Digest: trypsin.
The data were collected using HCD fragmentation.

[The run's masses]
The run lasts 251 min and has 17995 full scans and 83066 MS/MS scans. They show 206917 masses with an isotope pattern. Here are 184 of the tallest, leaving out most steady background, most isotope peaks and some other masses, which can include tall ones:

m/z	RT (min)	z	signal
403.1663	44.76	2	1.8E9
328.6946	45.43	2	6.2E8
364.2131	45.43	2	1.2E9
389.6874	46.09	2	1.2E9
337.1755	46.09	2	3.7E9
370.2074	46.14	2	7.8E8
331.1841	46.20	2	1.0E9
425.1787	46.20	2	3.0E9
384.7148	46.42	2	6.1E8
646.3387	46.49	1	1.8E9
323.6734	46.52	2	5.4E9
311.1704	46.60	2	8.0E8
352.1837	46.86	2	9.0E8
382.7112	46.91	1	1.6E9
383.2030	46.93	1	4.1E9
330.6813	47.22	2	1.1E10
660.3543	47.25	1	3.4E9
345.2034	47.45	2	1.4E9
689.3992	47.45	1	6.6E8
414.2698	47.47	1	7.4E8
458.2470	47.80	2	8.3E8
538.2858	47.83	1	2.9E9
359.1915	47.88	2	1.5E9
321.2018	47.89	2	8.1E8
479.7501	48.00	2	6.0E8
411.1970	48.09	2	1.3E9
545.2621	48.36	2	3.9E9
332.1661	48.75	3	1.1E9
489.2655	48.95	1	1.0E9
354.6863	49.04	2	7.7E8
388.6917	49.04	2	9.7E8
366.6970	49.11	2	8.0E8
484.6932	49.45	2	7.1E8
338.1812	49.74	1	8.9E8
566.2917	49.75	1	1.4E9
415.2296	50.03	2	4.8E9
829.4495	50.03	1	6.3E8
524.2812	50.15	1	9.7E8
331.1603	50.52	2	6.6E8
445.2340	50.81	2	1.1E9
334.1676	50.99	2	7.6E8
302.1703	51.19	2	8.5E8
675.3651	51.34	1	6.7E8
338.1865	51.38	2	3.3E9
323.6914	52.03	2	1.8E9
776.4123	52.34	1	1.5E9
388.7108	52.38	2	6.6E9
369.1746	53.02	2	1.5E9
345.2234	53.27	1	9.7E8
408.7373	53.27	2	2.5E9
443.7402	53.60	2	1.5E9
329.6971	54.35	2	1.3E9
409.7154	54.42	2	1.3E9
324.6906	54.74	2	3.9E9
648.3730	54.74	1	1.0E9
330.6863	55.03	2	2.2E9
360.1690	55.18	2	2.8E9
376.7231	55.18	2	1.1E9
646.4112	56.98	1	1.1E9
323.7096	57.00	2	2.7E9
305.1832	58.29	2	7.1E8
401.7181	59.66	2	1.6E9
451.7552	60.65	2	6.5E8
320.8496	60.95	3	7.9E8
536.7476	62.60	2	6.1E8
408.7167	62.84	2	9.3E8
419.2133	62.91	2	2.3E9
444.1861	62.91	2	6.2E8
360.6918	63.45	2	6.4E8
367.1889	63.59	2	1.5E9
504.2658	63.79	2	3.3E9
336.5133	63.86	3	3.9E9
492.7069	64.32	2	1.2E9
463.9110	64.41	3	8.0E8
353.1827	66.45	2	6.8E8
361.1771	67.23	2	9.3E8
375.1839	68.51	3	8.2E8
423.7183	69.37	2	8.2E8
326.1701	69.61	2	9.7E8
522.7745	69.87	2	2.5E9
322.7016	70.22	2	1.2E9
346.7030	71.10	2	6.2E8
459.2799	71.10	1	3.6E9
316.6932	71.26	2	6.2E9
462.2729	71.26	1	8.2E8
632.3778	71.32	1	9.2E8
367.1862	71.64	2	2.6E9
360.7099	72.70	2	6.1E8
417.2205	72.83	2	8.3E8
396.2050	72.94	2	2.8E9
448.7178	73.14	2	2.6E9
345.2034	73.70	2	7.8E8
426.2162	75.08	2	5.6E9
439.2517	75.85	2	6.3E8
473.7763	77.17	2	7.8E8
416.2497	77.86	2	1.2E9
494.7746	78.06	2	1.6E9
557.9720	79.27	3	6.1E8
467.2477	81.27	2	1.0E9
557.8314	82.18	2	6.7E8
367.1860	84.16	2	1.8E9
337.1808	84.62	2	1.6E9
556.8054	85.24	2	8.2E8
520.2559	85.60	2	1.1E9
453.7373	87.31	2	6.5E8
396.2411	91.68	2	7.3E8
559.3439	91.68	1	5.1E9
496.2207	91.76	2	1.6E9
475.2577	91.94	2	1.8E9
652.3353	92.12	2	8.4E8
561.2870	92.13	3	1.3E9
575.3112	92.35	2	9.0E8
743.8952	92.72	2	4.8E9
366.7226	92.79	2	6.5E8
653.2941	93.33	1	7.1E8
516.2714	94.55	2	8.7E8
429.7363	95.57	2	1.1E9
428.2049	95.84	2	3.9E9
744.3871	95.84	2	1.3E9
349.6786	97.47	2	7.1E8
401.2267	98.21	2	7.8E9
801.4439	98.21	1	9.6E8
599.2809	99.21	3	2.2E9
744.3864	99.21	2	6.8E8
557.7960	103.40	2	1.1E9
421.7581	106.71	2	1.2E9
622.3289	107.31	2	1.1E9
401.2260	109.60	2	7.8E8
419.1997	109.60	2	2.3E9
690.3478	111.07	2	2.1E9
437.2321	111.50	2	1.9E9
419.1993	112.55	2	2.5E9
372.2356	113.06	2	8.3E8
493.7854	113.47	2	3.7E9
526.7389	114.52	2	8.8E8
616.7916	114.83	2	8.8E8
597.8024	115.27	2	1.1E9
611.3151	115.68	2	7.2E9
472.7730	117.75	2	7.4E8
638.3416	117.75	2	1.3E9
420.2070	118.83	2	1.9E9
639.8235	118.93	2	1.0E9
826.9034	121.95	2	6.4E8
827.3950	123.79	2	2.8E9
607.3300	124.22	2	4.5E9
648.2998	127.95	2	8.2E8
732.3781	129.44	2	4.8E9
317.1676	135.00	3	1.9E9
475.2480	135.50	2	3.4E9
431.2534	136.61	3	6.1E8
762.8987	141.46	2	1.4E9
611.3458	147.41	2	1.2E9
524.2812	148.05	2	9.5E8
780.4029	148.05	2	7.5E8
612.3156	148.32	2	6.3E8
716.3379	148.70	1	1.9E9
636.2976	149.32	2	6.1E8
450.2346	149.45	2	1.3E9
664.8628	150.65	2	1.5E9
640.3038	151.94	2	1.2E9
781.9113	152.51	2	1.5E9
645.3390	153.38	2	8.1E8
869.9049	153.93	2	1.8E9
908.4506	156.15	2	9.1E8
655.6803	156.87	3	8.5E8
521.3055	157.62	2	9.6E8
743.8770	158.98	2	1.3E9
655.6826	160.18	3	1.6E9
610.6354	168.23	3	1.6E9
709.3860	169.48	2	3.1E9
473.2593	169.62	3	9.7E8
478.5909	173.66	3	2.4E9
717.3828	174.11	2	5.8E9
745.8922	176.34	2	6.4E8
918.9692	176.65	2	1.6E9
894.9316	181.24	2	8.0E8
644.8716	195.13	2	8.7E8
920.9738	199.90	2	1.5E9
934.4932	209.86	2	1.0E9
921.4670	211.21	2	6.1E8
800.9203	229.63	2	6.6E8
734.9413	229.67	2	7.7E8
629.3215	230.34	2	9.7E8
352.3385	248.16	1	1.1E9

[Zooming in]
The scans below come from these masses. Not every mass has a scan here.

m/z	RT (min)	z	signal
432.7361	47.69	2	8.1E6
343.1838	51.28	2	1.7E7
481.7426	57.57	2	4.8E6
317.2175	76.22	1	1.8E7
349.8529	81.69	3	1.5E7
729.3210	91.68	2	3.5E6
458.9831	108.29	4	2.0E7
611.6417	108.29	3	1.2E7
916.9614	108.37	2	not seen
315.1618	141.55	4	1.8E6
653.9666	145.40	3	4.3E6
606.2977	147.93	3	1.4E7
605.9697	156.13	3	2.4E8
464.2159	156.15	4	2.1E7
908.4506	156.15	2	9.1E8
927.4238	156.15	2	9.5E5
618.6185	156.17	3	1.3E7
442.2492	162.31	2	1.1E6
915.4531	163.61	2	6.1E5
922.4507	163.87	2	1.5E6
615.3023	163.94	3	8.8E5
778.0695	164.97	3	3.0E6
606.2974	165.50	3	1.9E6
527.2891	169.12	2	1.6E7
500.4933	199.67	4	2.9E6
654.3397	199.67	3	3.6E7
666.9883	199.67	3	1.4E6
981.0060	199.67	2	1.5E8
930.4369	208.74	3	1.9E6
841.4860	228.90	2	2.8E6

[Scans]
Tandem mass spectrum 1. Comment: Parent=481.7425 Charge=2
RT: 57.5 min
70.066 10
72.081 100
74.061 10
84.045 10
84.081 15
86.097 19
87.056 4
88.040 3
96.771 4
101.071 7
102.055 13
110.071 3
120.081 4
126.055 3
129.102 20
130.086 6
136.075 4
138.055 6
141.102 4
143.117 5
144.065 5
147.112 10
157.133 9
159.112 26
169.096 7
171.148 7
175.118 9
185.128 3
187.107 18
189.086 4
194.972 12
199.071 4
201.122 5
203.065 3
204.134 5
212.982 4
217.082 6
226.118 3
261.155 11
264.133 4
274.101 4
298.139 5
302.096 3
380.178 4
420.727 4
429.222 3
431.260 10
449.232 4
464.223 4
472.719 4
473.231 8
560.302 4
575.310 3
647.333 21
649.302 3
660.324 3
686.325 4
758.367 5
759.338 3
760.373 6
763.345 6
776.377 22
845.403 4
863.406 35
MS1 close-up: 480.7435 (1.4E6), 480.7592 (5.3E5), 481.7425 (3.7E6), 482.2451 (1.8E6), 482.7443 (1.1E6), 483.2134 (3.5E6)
Fragment ions: imm V at 72.081; imm E-H2O at 84.045; imm K-NH3 at 84.081; imm L/I at 86.097; imm N at 87.056; imm E at 102.055; y1-H2O at 129.102; y1-NH3 at 130.086; y1 at 147.112; a2 at 159.112; b2-H2O at 169.096; b2 at 187.107; internal-SE-CO at 189.086; internal-SE-H2O at 199.071; internal-SE at 217.082; y2 at 261.155; internal-SEG at 274.101; b3-H2O at 298.139; y7-NH3(2+) at 380.178; y4 at 431.260; precursor-NH3(2+) at 473.231; y5 at 560.302; y6 at 647.333; y7-H2O at 758.367; y7 at 776.377; y8-H2O at 845.403; y8 at 863.406
Sequence: VSESEGLNK (prob. 99%)

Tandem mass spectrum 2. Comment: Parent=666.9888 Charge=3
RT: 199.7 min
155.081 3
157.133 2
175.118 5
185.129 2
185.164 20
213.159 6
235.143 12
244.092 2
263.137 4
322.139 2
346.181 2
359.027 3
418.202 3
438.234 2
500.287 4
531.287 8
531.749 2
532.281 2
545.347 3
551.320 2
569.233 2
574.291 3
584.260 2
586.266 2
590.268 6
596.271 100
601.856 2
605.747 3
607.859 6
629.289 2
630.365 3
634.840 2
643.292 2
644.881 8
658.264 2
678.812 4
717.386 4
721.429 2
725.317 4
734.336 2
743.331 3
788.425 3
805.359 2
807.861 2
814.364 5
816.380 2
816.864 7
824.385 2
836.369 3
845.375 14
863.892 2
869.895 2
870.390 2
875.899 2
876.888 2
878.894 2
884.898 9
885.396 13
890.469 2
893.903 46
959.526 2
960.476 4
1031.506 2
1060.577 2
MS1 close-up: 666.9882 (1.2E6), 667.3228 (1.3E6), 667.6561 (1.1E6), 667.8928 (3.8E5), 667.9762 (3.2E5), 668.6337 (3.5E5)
Fragment ions: none
Sequence: no reliable match

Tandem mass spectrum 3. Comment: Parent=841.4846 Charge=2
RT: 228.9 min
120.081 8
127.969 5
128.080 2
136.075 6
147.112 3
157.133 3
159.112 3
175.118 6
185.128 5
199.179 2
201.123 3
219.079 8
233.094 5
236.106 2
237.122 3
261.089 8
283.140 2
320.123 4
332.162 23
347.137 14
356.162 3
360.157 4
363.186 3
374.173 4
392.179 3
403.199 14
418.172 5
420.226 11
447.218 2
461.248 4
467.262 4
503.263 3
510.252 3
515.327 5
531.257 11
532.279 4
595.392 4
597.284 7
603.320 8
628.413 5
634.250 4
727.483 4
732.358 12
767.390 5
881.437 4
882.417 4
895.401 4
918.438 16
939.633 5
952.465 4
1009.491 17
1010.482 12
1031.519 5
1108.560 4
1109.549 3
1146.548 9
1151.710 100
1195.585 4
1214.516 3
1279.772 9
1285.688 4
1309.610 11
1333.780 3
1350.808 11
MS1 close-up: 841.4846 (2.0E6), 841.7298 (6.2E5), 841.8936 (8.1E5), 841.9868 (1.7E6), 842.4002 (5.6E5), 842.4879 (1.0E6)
Fragment ions: a2 at 157.133; y1 at 175.118; b2 at 185.128; internal-M(+15.99)A at 219.079; b3 at 332.162; internal-M(+15.99)AQ at 347.137; b4 at 403.199; b5-CH4SO at 467.262; a5 at 503.263; y4 at 515.327; b5 at 531.257; y5 at 628.413; y6 at 727.483; y8 at 939.633; y10 at 1151.710; y11 at 1279.772; y12-NH3 at 1333.780; y12 at 1350.808
Sequence: ALM(+15.99)AQPDVLVINLLR (prob. 99%)

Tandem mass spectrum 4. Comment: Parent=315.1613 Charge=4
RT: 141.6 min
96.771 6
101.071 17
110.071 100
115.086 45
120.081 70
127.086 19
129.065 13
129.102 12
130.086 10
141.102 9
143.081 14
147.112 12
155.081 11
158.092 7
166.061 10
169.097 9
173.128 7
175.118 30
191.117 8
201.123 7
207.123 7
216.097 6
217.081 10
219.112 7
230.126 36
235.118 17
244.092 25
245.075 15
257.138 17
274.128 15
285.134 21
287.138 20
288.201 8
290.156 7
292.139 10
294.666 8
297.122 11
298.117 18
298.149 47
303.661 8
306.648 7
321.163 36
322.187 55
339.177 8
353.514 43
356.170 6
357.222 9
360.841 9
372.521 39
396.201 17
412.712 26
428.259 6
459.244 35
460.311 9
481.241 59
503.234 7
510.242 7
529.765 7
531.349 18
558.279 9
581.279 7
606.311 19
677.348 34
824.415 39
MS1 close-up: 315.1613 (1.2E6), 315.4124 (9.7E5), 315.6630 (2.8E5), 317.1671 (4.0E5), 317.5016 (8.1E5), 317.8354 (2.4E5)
Fragment ions: internal-AG-CO at 101.071; imm H at 110.071; a2 at 115.086; imm F at 120.081; internal-GP-CO at 127.086; internal-AG at 129.065; b2 at 143.081; internal-GP at 155.081; y1-NH3 at 158.092; y1 at 175.118; internal-FA-CO at 191.117; internal-PH-CO at 207.123; internal-FA at 219.112; y3(2+) at 230.126; internal-PH at 235.118; internal-HF-CO at 257.138; internal-HF at 285.134; internal-GPH at 292.139; y4(2+) at 303.661; y7(3+) at 321.163; y2 at 322.187; y5(2+) at 339.177; y8(3+) at 353.514; internal-HFA at 356.170; y9(3+) at 372.521; y10(3+) at 396.201; y6(2+) at 412.712; y3 at 459.244; y7(2+) at 481.241; internal-HFAF at 503.234; y8(2+) at 529.765; y9(2+) at 558.279; b6 at 581.279; y4 at 606.311; y5 at 677.348; y6 at 824.415
Sequence: AAGPHFAFHFR (prob. 99%)

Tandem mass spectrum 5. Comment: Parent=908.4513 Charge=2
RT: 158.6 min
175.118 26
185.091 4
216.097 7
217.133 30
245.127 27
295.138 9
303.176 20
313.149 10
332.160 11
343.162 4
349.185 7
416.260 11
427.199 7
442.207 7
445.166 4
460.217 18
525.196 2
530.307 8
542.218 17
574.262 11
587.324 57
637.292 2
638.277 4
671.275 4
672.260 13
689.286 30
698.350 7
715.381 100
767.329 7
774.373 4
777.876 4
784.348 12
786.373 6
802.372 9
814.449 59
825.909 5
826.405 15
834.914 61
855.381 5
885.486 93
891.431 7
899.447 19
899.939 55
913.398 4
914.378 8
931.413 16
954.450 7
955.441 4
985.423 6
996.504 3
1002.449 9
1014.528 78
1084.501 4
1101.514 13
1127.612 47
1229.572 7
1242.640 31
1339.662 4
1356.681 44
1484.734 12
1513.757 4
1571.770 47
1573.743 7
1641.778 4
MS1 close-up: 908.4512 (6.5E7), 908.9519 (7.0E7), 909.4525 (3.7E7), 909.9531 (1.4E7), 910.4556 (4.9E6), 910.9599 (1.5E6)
Fragment ions: y1 at 175.118; internal-PS at 185.091; internal-SQ at 216.097; a2 at 217.133; b2 at 245.127; internal-PSQ-H2O at 295.138; y2 at 303.176; internal-PSQ at 313.149; b3 at 332.160; internal-NDL at 343.162; y3 at 416.260; b4-H2O at 442.207; internal-SQND at 445.166; b4 at 460.217; y4 at 530.307; internal-PSQND at 542.218; b5 at 574.262; y5 at 587.324; b6-H2O at 671.275; b6-NH3 at 672.260; b6 at 689.286; y6-NH3 at 698.350; y6 at 715.381; a7 at 774.373; y14-NH3(2+) at 777.876; b7 at 802.372; y7 at 814.449; y15-H2O(2+) at 825.909; y15-NH3(2+) at 826.405; y15(2+) at 834.914; y8 at 885.486; precursor-H2O(2+) at 899.447; precursor-NH3(2+) at 899.939; b8-H2O at 913.398; b8-NH3 at 914.378; b8 at 931.413; b9-NH3 at 985.423; b9 at 1002.449; y9 at 1014.528; b10 at 1101.514; y10 at 1127.612; b11 at 1229.572; y11 at 1242.640; y12-NH3 at 1339.662; y12 at 1356.681; y13 at 1484.734; y14 at 1571.770; b15 at 1641.778
Sequence: FPSQNDLEAVQGNIQR (prob. 99%)

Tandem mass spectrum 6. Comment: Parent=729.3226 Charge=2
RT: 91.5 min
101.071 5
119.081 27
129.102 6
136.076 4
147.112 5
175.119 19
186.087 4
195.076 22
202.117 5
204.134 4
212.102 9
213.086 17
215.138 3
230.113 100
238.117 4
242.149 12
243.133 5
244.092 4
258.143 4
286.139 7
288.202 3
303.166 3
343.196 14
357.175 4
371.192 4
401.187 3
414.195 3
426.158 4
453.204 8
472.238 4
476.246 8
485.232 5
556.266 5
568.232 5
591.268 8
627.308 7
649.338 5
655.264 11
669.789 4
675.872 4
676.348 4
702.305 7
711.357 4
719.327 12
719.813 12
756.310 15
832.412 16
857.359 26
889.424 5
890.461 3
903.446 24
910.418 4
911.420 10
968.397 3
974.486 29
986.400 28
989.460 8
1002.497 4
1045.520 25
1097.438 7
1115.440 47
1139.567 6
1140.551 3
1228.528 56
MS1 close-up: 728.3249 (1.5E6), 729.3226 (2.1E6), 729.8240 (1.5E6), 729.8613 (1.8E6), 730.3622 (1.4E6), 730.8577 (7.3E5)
Fragment ions: imm Q at 101.071; imm Y at 136.076; y1 at 175.119; a2 at 202.117; b2-H2O at 212.102; b2-NH3 at 213.086; internal-IE-CO at 215.138; b2 at 230.113; internal-QI at 242.149; internal-IE at 243.133; b3 at 343.196; internal-QIE at 371.192; y3 at 453.204; b4 at 472.238; y4 at 568.232; y5 at 655.264; y11-H2O(2+) at 669.789; y6 at 756.310; y7 at 857.359; y8-H2O at 968.397; y8 at 986.400; y9-H2O at 1097.438; y9 at 1115.440; y10 at 1228.528
Sequence: TQIEETTSDYDR (prob. 99%)

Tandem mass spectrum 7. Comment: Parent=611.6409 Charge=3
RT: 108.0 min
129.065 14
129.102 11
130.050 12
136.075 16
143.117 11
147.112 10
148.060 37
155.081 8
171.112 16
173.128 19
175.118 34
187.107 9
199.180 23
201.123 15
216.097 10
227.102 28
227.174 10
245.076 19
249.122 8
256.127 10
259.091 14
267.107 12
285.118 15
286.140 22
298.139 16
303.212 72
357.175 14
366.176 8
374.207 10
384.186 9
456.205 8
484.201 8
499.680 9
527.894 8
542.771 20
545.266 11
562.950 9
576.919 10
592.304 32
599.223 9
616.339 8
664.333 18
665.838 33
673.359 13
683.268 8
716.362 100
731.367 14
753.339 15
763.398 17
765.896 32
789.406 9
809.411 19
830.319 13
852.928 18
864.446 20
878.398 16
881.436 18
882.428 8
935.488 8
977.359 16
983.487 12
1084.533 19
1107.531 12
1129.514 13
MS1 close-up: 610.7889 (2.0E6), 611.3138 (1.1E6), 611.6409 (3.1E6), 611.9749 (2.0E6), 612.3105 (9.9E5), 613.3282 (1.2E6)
Fragment ions: b2 at 129.065; internal-VT-CO at 173.128; y1 at 175.118; internal-SV at 187.107; internal-VT at 201.123; b3 at 216.097; internal-TF at 249.122; internal-EE at 259.091; internal-HE at 267.107; b4-H2O at 285.118; y2 at 303.212; b5-H2O at 384.186; y9(2+) at 542.771; y10(2+) at 592.304; y11(2+) at 665.838; y12(2+) at 716.362; b8-H2O at 731.367; y13(2+) at 765.896; y6 at 789.406; y14(2+) at 809.411; y15(2+) at 852.928; y16(2+) at 881.436; y8 at 983.487; y9 at 1084.533
Sequence: AGSSVTFVTGHEEIDKR (prob. 99%)

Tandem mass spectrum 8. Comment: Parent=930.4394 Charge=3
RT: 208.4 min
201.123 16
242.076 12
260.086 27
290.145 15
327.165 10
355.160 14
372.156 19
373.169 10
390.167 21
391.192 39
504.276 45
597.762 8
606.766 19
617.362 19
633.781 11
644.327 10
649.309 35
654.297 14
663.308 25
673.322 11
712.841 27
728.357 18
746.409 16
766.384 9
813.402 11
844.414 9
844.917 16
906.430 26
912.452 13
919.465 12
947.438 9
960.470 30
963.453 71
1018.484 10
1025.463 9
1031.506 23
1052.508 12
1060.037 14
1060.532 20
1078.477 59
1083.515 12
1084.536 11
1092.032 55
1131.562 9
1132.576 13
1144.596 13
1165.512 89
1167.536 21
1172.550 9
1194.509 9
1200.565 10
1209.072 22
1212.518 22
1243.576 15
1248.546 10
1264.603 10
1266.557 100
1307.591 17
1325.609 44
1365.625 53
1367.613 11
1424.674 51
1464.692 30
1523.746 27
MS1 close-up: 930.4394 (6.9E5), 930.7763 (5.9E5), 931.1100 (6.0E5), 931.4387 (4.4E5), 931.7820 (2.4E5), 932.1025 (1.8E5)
Fragment ions: internal-SL at 201.123; b3-H2O at 242.076; b3 at 260.086; y2 at 290.145; b4-H2O at 355.160; b4 at 373.169; y3 at 391.192; y4 at 504.276; b11-H2O(2+) at 597.762; b11(2+) at 606.766; y5 at 617.362; y11(2+) at 633.781; b12-H2O(2+) at 654.297; b12(2+) at 663.308; b13(2+) at 712.841; y7 at 906.430; y8 at 963.453; y9 at 1078.477; y10 at 1165.512; b11-H2O at 1194.509; y21-NH3(2+) at 1200.565; y21(2+) at 1209.072; b11 at 1212.518; y11-H2O at 1248.546; y11 at 1266.557; b12-H2O at 1307.591; b12 at 1325.609; y12 at 1365.625; b13 at 1424.674; y13 at 1464.692; b14 at 1523.746
Sequence: DGSLSAQWEHTLVVTSDGC(+57.02)EILTDR (prob. 65%) / DGSLSAQWEHTVLVTSDGC(+57.02)EILTDR (prob. 10%)
Two adjacent residues could be the other way round.

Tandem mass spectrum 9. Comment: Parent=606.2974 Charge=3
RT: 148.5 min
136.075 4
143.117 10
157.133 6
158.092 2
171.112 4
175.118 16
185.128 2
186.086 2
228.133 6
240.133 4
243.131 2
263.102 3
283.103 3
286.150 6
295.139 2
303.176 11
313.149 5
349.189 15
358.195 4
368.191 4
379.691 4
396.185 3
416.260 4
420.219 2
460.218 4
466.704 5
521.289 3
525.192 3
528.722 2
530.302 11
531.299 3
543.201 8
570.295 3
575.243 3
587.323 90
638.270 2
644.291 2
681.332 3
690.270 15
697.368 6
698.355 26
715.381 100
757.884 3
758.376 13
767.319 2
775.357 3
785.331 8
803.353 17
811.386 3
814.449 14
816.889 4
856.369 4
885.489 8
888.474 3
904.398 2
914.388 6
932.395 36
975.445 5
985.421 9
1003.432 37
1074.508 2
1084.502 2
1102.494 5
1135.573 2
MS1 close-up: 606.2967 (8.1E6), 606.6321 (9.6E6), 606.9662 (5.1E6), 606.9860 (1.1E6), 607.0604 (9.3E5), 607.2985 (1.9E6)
Against scan 5, the neutral mass is about 0.98 Da heavier. Shared peaks include scan 5's y1, y2, y3, y4, y5, y6, y7 and y8. Moved by the same mass: scan 5's b5 to 575.243, b6 to 690.270, b7 to 803.353, b8 to 932.395, b9 to 1003.432.
Fragment ions: internal-AV-CO at 143.117; y1-NH3 at 158.092; internal-AV at 171.112; y1 at 175.118; internal-QG at 186.086; internal-VQ at 228.133; internal-LE at 243.131; y2-NH3 at 286.150; internal-PSQ-H2O at 295.139; y2 at 303.176; internal-PSQ at 313.149; y6(2+) at 358.195; y3 at 416.260; b4 at 460.218; y4 at 530.302; internal-PSQN(+0.98)D at 543.201; y5-NH3 at 570.295; b5 at 575.243; y5 at 587.323; b6 at 690.270; y6-NH3 at 698.355; y6 at 715.381; a7 at 775.357; b7 at 803.353; y7 at 814.449; y8 at 885.489; a8 at 904.398; b8-H2O at 914.388; b8 at 932.395; b9-H2O at 985.421; b9 at 1003.432; a10 at 1074.508; b10 at 1102.494
Sequence: FPSQN(+0.98)DLEAVQGNIQR (prob. 95%)

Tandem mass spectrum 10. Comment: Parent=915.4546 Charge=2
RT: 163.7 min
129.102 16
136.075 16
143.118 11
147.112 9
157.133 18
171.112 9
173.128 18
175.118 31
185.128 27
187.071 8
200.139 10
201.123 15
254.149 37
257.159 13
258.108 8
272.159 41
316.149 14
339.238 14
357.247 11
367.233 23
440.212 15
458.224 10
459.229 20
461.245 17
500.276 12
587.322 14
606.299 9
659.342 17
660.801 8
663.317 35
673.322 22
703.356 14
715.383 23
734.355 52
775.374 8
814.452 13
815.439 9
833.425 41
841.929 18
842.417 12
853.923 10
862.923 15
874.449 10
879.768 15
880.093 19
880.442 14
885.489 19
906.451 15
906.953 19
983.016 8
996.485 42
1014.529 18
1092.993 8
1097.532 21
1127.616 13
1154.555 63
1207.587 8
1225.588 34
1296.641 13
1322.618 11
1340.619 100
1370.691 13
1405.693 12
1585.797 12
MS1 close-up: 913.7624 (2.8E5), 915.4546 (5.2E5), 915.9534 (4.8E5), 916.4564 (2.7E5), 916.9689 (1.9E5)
Fragment ions: none
Sequence: no peptide assigned

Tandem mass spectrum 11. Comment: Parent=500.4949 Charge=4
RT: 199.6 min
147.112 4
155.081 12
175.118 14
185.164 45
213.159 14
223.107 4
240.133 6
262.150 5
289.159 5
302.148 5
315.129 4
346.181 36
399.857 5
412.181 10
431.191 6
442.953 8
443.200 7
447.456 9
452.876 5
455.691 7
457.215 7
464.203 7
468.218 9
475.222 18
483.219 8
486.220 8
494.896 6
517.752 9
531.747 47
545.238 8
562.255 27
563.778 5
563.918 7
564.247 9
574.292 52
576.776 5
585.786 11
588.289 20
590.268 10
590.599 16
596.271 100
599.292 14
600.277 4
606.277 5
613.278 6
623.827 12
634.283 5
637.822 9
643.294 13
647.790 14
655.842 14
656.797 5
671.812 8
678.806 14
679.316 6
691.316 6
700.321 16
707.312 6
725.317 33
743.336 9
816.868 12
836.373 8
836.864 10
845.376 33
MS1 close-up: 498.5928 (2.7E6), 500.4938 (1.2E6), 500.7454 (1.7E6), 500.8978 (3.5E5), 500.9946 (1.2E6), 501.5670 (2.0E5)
Fragment ions: none
Sequence: unknown

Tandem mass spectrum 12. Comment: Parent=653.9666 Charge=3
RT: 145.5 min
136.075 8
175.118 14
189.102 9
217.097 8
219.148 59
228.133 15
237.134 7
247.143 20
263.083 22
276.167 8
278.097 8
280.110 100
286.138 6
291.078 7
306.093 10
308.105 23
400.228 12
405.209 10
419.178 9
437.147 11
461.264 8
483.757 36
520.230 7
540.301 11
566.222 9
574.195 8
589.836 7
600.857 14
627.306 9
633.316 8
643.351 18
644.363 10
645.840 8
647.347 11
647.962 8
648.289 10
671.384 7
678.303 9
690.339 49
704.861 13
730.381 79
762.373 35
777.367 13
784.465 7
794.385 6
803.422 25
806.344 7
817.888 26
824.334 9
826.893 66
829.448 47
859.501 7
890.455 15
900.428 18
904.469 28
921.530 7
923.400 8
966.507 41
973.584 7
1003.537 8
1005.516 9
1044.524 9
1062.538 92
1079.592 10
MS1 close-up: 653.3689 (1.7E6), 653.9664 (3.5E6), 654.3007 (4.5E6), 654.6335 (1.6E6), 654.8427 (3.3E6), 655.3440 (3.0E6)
Fragment ions: y1 at 175.118; internal-HV at 237.134; a2 at 280.110; b2 at 308.105; y4 at 400.228; b3 at 437.147; y10(2+) at 483.757; y11(2+) at 540.301; b9(2+) at 566.222; y12(2+) at 589.836; y7 at 643.351; y13(2+) at 647.347; precursor-H2O(3+) at 647.962; precursor-NH3(3+) at 648.289; y14(2+) at 704.861; y8 at 730.381; y15(2+) at 762.373; y16-H2O(2+) at 817.888; y16(2+) at 826.893; y9 at 829.448; y17(2+) at 900.428; y10 at 966.507; y11 at 1079.592
Sequence: C(+57.02)FEDDDVIHVSGSVGPAR (prob. 99%)

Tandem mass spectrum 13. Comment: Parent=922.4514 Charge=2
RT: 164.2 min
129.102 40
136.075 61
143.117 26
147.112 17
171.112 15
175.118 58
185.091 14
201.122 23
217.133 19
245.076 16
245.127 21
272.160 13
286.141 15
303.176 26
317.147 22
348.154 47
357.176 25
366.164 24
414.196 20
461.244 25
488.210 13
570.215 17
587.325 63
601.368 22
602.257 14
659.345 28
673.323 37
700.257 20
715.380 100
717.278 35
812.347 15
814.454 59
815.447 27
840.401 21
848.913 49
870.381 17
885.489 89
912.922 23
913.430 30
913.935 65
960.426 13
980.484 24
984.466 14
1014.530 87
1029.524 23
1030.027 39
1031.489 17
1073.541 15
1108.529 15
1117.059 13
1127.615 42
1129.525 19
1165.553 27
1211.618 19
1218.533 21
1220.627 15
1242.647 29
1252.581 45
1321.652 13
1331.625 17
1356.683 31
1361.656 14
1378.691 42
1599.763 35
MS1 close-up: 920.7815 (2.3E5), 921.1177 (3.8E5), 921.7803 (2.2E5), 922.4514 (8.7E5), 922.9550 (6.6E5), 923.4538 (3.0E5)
Relative to scan 5, the neutral mass is about 28.00 Da heavier. Recurring here: scan 5's y5, y6, y7, y8, y9, y10, y11 and y12. Moved by the same mass: that scan's b4 to 488.210, b5 to 602.257, b6 to 717.278, b10 to 1129.525, y14 to 1599.763.
Fragment ions: internal-AV-CO at 143.117; internal-AV at 171.112; y1 at 175.118; a2 at 217.133; b2 at 245.127; y2 at 303.176; b4 at 488.210; internal-PS(+27.99)QND at 570.215; y5 at 587.325; b5 at 602.257; b6-NH3 at 700.257; y6 at 715.380; b6 at 717.278; b7-H2O at 812.347; y7 at 814.454; y15-NH3(2+) at 840.401; y15(2+) at 848.913; y8 at 885.489; precursor-NH3(2+) at 913.935; y9 at 1014.530; y10 at 1127.615; b10 at 1129.525; y11 at 1242.647; y12 at 1356.683; y14 at 1599.763
Sequence: FPS(+27.99)QNDLEAVQGNIQR (prob. 90%)

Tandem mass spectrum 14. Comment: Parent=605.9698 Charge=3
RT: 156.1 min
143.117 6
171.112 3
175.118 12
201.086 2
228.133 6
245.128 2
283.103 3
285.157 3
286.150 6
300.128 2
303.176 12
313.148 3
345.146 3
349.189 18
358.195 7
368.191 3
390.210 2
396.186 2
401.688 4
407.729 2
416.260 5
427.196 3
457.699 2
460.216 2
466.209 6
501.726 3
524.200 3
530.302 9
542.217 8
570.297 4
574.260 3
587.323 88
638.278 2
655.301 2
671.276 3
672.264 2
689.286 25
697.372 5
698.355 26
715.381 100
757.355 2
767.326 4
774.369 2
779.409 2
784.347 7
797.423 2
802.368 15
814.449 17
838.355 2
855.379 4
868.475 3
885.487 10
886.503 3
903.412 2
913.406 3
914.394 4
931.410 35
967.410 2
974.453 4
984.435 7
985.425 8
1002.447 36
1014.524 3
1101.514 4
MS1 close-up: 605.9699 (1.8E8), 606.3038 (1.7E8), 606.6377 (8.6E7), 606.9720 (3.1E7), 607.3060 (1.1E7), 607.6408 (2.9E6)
Same neutral mass as scan 5, at another charge, but 2 min earlier. The peaks in common include scan 5's y2, y3, y4, y5, y6, y7, y8 and y9.
Fragment ions: internal-AV-CO at 143.117; internal-AV at 171.112; y1 at 175.118; internal-EA at 201.086; internal-VQ at 228.133; b2 at 245.128; internal-VQG at 285.157; y2-NH3 at 286.150; internal-QGN at 300.128; y2 at 303.176; internal-PSQ at 313.148; y6(2+) at 358.195; y7(2+) at 407.729; y3 at 416.260; b4 at 460.216; y4 at 530.302; internal-PSQND at 542.217; y5-NH3 at 570.297; b5 at 574.260; y5 at 587.323; internal-PSQNDL at 655.301; b6-H2O at 671.276; b6-NH3 at 672.264; b6 at 689.286; y6-NH3 at 698.355; y6 at 715.381; a7 at 774.369; y7-NH3 at 797.423; b7 at 802.368; y7 at 814.449; y8 at 885.487; a8 at 903.412; b8-H2O at 913.406; b8 at 931.410; a9 at 974.453; b9-H2O at 984.435; b9-NH3 at 985.425; b9 at 1002.447; y9 at 1014.524; b10 at 1101.514
Sequence: FPSQNDLEAVQGNIQR (prob. 95%)

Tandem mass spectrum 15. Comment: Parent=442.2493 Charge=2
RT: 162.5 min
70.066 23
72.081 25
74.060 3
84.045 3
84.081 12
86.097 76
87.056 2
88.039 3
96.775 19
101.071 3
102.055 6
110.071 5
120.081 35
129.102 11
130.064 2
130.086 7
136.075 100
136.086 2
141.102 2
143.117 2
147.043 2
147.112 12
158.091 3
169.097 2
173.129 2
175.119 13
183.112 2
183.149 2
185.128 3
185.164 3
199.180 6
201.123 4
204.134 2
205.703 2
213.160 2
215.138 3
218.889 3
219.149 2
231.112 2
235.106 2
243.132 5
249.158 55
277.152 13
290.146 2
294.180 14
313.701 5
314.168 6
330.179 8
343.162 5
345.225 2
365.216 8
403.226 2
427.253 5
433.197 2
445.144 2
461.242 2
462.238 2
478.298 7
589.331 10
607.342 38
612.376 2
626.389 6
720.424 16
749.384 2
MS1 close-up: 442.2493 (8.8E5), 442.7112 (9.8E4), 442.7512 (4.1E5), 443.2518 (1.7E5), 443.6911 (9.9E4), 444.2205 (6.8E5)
Fragment ions: imm E-H2O at 84.045; imm K-NH3 at 84.081; imm L/I at 86.097; imm E at 102.055; imm F at 120.081; y1-H2O at 129.102; y1-NH3 at 130.086; imm Y at 136.075; y1 at 147.112; internal-LA at 185.128; internal-LE-CO at 215.138; internal-LE at 243.132; a2 at 249.158; b2 at 277.152; y2 at 294.180; internal-ELA at 314.168; y3 at 365.216; internal-LELA at 427.253; y4 at 478.298; y5-H2O at 589.331; y5 at 607.342; y6 at 720.424
Sequence: YLELAFK (prob. 99%)

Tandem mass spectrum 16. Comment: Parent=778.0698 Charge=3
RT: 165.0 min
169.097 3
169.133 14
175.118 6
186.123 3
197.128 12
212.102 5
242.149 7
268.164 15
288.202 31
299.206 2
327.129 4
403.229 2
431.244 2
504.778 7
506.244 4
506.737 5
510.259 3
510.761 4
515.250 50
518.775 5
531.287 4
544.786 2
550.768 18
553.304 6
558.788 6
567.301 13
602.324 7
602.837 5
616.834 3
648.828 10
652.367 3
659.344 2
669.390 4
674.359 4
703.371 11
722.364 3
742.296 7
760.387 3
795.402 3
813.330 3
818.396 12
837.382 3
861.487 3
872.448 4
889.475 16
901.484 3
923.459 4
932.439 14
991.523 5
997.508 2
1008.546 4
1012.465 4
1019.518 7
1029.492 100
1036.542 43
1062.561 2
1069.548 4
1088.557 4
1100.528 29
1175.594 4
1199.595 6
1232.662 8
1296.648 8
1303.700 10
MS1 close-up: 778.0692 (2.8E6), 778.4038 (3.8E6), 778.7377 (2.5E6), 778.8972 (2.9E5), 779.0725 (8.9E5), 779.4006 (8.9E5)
Fragment ions: internal-AP at 169.097; internal-PV-CO at 169.133; y1 at 175.118; internal-PV at 197.128; internal-PN at 212.102; b2 at 242.149; internal-PVA at 268.164; y2 at 288.202; internal-LK(+57.02) at 299.206; internal-PND at 327.129; y3 at 403.229; y9-H2O(2+) at 506.244; y9-NH3(2+) at 506.737; b8-NH3(2+) at 510.259; y9(2+) at 515.250; b8(2+) at 518.775; y4 at 531.287; y10(2+) at 550.768; b9-NH3(2+) at 558.788; b9(2+) at 567.301; y5 at 602.324; b10(2+) at 616.834; y12(2+) at 648.828; b5 at 669.390; y6 at 703.371; y13(2+) at 722.364; y7 at 818.396; b7-NH3 at 872.448; b7 at 889.475; y8 at 932.439; a8 at 1008.546; y9-NH3 at 1012.465; b8-NH3 at 1019.518; y9 at 1029.492; b8 at 1036.542; y10 at 1100.528; y11 at 1199.595; b10 at 1232.662; y12 at 1296.648; b11 at 1303.700
Sequence: IQLK(+57.02)EGYFPVAPNDTAQDIR (prob. 55%) / IQLKE(+57.02)GYFPVAPNDTAQDIR (prob. 15%)
Same sequence; the site is what is uncertain.

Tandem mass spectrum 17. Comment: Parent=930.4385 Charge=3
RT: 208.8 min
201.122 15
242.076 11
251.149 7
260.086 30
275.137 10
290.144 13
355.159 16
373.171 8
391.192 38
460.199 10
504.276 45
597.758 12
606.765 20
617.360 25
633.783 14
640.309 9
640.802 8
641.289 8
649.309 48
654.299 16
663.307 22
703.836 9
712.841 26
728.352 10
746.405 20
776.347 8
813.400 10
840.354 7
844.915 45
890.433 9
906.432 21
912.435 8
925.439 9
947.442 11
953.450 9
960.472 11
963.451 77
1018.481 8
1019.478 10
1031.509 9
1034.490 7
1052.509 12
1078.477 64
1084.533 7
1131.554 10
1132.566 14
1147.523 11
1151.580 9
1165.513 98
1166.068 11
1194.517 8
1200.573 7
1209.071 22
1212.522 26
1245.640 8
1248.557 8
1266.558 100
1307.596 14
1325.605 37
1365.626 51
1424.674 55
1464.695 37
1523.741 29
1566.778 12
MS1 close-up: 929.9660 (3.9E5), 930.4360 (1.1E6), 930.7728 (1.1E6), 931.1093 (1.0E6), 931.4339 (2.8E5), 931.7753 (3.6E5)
Fragment ions: internal-SL at 201.122; b3-H2O at 242.076; b3 at 260.086; y2 at 290.144; b4-H2O at 355.159; b4 at 373.171; y3 at 391.192; b5 at 460.199; y4 at 504.276; b11-H2O(2+) at 597.758; b11(2+) at 606.765; y5 at 617.360; y11(2+) at 633.783; b7-H2O at 641.289; b12-H2O(2+) at 654.299; b12(2+) at 663.307; b13-H2O(2+) at 703.836; b13(2+) at 712.841; y6 at 746.405; y7 at 906.432; y8 at 963.451; y9 at 1078.477; y10 at 1165.513; b11-H2O at 1194.517; y21(2+) at 1209.071; b11 at 1212.522; y11-H2O at 1248.557; y11 at 1266.558; b12-H2O at 1307.596; b12 at 1325.605; y12 at 1365.626; b13 at 1424.674; y13 at 1464.695; b14 at 1523.741
Sequence: DGSLSAQWEHTLVVTSDGC(+57.02)EILTDR (prob. 70%)

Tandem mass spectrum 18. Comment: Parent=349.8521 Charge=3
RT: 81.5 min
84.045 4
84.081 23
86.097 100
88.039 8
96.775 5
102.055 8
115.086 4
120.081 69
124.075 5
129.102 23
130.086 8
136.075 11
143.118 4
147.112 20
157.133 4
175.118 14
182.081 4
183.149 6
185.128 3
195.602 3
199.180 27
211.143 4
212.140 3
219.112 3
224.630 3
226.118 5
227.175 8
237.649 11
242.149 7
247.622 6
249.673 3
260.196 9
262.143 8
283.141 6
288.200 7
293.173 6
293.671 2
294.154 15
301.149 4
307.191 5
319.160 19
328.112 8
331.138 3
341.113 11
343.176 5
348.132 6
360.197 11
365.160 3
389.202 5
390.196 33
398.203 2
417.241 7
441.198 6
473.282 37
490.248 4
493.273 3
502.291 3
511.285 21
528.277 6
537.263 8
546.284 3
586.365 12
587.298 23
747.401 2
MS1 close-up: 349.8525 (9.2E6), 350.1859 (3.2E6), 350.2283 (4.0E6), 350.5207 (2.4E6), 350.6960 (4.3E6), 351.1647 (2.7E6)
Fragment ions: imm K-NH3 at 84.081; imm L/I at 86.097; a1 at 88.039; imm F at 120.081; y1-H2O at 129.102; y1-NH3 at 130.086; y1 at 147.112; internal-PL-CO at 183.149; y4(2+) at 195.602; internal-PL at 211.143; internal-FA at 219.112; b3-H2O at 283.141; b3 at 301.149; y3 at 319.160; y4 at 390.196; b4 at 398.203; b5-H2O at 493.273; b5 at 511.285; y5 at 537.263; y7 at 747.401
Sequence: DGKPLFAGDK (prob. 99%)

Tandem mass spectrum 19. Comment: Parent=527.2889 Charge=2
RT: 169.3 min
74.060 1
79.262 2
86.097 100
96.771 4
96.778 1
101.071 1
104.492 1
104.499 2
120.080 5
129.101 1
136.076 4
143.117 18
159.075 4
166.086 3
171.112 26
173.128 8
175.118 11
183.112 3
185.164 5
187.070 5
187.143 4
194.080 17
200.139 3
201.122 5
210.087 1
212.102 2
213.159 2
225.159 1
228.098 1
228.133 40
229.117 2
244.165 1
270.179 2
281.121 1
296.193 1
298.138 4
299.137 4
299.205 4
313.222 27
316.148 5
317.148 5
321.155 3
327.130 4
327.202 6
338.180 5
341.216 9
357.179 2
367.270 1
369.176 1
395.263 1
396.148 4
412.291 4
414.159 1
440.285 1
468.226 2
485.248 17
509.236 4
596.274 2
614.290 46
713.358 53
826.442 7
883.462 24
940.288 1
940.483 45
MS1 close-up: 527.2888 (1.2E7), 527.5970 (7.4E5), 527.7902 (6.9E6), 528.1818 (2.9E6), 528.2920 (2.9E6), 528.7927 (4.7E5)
Fragment ions: imm L/I at 86.097; imm F at 120.080; imm Y at 136.076; a2 at 143.117; b2 at 171.112; y1 at 175.118; internal-LV-CO at 185.164; a3 at 200.139; internal-VE-CO at 201.122; internal-LV at 213.159; b3 at 228.133; internal-VE at 229.117; internal-GLV at 270.179; y4-NH3(2+) at 299.137; a4 at 313.222; y2-NH3 at 321.155; internal-GGLV at 327.202; y2 at 338.180; b4 at 341.216; y5(2+) at 357.179; a5 at 412.291; b5 at 440.285; y3-NH3 at 468.226; y3 at 485.248; y4-H2O at 596.274; y4 at 614.290; y5 at 713.358; y6 at 826.442; y7 at 883.462; y8 at 940.483
Sequence: LGGLVEFYR (prob. 99%)

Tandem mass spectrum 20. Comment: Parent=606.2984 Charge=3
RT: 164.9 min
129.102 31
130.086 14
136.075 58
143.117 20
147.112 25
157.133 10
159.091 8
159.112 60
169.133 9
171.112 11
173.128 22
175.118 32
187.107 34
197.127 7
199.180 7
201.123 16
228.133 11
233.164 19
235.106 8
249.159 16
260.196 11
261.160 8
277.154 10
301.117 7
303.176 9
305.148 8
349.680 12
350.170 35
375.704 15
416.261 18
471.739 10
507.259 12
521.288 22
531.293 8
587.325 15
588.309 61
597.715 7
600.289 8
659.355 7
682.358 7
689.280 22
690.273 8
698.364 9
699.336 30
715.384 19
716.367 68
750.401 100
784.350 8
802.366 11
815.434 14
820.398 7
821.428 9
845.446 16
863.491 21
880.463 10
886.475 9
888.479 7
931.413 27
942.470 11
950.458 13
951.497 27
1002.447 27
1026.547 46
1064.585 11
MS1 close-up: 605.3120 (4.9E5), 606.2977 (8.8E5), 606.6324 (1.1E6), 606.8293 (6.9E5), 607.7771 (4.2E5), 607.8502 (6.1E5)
The same precursor as scan 9, but 16 min later. A modification may sit on another residue here, which would move the fragments between the two sites. The peaks in common include scan 9's y1, y2 and y3.
Fragment ions: y1 at 175.118; y2 at 303.176; y6-NH3(2+) at 350.170; y3 at 416.261; y4 at 531.293; y5 at 588.309; precursor-H2O(3+) at 600.289; b6 at 689.280; y6-NH3 at 699.336; y6 at 716.367; b7-H2O at 784.350; b7 at 802.366; y7 at 815.434; y8 at 886.475; b8 at 931.413; b9 at 1002.447
Sequence: FPSQNDLEAVQGN(+0.98)IQR (prob. 98%)

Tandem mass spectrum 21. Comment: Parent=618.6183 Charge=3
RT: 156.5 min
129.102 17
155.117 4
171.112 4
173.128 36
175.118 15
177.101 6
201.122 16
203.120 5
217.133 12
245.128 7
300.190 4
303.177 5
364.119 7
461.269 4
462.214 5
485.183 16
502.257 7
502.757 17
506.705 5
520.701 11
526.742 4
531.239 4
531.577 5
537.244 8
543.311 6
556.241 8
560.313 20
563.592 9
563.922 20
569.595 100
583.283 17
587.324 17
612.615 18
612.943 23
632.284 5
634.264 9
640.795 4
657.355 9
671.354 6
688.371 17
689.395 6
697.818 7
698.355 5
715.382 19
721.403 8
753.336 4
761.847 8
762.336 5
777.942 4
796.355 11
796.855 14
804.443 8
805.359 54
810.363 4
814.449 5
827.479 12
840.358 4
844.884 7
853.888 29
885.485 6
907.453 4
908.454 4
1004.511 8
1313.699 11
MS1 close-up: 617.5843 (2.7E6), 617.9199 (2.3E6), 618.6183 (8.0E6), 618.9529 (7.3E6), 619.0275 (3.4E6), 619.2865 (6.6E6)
Compared with scan 5, the neutral mass is about 37.95 Da heavier. The peaks in common include that scan's b2, y1, y2, y5, y6, y7 and y8. Moved by the same mass, divided by the ion's charge: scan 5's y15(2+) to 853.888.
Fragment ions: internal-AV at 171.112; y1 at 175.118; a2 at 217.133; b2 at 245.128; y2 at 303.177; y9(2+) at 526.742; y14(3+) at 537.244; y15(3+) at 569.595; y10(2+) at 583.283; y5 at 587.324; precursor-H2O(3+) at 612.615; precursor-NH3(3+) at 612.943; y11-NH3(2+) at 632.284; y11(2+) at 640.795; y12(2+) at 697.818; y6-NH3 at 698.355; y6 at 715.382; y13-NH3(2+) at 753.336; y13(2+) at 761.847; y14-H2O(2+) at 796.355; y14-NH3(2+) at 796.855; y14(2+) at 805.359; y7 at 814.449; y15-H2O(2+) at 844.884; y15(2+) at 853.888; y8 at 885.485
Sequence: FPSQNDLEAVQGNIQR plus a calcium ion in place of two protons (+37.947 Da), site not determined (prob. 90%)

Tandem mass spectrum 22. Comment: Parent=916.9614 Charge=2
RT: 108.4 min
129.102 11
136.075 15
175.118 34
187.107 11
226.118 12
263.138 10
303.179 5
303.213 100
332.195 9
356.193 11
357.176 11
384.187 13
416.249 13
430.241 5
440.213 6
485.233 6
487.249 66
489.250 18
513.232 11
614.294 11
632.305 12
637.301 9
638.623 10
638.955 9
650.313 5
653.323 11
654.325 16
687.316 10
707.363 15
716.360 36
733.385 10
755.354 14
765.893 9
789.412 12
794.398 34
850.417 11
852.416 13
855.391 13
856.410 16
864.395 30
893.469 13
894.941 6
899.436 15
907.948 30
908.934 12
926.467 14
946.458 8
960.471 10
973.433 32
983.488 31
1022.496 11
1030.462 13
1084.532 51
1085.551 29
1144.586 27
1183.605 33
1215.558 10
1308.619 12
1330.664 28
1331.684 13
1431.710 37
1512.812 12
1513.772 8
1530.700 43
The same neutral mass as scan 7, at another charge and at about the same time. Recurring here: that scan's y1, y2, y6, y8, y9, y12(2+) and y13(2+).
Fragment ions: y1 at 175.118; internal-SV at 187.107; y2 at 303.213; b5-H2O at 384.187; b6-H2O at 485.233; b7-H2O at 632.305; b7 at 650.313; y12-H2O(2+) at 707.363; y12(2+) at 716.360; y13(2+) at 765.893; y6 at 789.412; b9 at 850.417; precursor-H2O(2+) at 907.948; y7 at 926.467; y8 at 983.488; y9 at 1084.532; y10 at 1183.605; y11 at 1330.664; y12 at 1431.710; y13-NH3 at 1513.772; b15 at 1530.700
Sequence: AGSSVTFVTGHEEIDKR (prob. 99%)

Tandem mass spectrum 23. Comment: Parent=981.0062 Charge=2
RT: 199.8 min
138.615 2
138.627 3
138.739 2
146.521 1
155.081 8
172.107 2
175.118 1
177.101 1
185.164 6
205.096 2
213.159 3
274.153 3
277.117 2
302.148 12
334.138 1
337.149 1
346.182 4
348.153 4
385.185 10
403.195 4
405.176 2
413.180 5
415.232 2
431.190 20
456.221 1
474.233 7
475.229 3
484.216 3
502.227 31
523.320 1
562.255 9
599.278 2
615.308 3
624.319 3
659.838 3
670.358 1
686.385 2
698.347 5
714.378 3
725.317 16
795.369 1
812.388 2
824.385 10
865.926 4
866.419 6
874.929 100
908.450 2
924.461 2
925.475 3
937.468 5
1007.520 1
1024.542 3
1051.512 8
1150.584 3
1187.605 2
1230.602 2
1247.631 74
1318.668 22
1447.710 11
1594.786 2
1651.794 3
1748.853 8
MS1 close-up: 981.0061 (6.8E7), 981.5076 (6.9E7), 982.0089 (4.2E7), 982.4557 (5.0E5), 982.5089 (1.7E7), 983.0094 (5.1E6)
Fragment ions: internal-PG at 155.081; y1 at 175.118; internal-GF-CO at 177.101; a2 at 185.164; internal-GF at 205.096; b2 at 213.159; internal-FE at 277.117; internal-PGF at 302.148; internal-GFE at 334.138; y3 at 346.182; internal-FEA at 348.153; internal-GFEA at 405.176; internal-PGFE at 431.190; internal-PGFEA at 502.227; internal-PVNLV at 523.320; y5 at 562.255; internal-PGFEAP at 599.278; y11-H2O(2+) at 615.308; y11(2+) at 624.319; y12(2+) at 659.838; a7 at 686.385; b7 at 714.378; y6 at 725.317; y7 at 824.385; y16-H2O(2+) at 865.926; y16-NH3(2+) at 866.419; y16(2+) at 874.929; y17(2+) at 924.461; y8 at 937.468; b10-NH3 at 1007.520; b10 at 1024.542; y9 at 1051.512; y10 at 1150.584; y11-NH3 at 1230.602; y11 at 1247.631; y12 at 1318.668; y13 at 1447.710; y14 at 1594.786; y15 at 1651.794; y16 at 1748.853
Sequence: LVPGFEAPVNLVYSEGNR (prob. 99%)

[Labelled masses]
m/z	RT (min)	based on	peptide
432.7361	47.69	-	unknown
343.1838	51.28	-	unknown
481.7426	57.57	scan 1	VSESEGLNK
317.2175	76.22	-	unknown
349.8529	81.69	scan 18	DGKPLFAGDK
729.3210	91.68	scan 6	TQIEETTSDYDR
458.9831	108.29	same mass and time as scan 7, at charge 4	AGSSVTFVTGHEEIDKR
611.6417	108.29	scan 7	AGSSVTFVTGHEEIDKR
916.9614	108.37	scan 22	AGSSVTFVTGHEEIDKR
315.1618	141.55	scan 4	AAGPHFAFHFR
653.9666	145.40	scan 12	C(+57.02)FEDDDVIHVSGSVGPAR
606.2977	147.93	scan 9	FPSQN(+0.98)DLEAVQGNIQR
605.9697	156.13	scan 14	FPSQNDLEAVQGNIQR
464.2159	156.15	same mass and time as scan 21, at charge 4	FPSQNDLEAVQGNIQR plus a calcium ion in place of two protons (+37.947 Da), site not determined
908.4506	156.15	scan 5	FPSQNDLEAVQGNIQR
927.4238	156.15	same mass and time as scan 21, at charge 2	FPSQNDLEAVQGNIQR with a calcium ion in place of two protons (+37.947 Da); the site is not settled
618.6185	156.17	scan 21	FPSQNDLEAVQGNIQR with a calcium ion in place of two protons (+37.947 Da) (unlocalised)
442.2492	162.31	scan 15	YLELAFK
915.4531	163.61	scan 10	unknown
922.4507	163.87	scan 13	FPS(+27.99)QNDLEAVQGNIQR
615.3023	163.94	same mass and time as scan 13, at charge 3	FPS(+27.99)QNDLEAVQGNIQR
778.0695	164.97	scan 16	IQLK(+57.02)EGYFPVAPNDTAQDIR (uncertain)
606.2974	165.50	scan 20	FPSQNDLEAVQGN(+0.98)IQR
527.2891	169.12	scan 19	LGGLVEFYR
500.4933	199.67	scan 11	unknown
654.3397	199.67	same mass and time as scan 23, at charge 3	LVPGFEAPVNLVYSEGNR
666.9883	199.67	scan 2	unknown
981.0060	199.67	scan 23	LVPGFEAPVNLVYSEGNR
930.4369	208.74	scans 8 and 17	DGSLSAQWEHTLVVTSDGC(+57.02)EILTDR (uncertain)
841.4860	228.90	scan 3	ALM(+15.99)AQPDVLVINLLR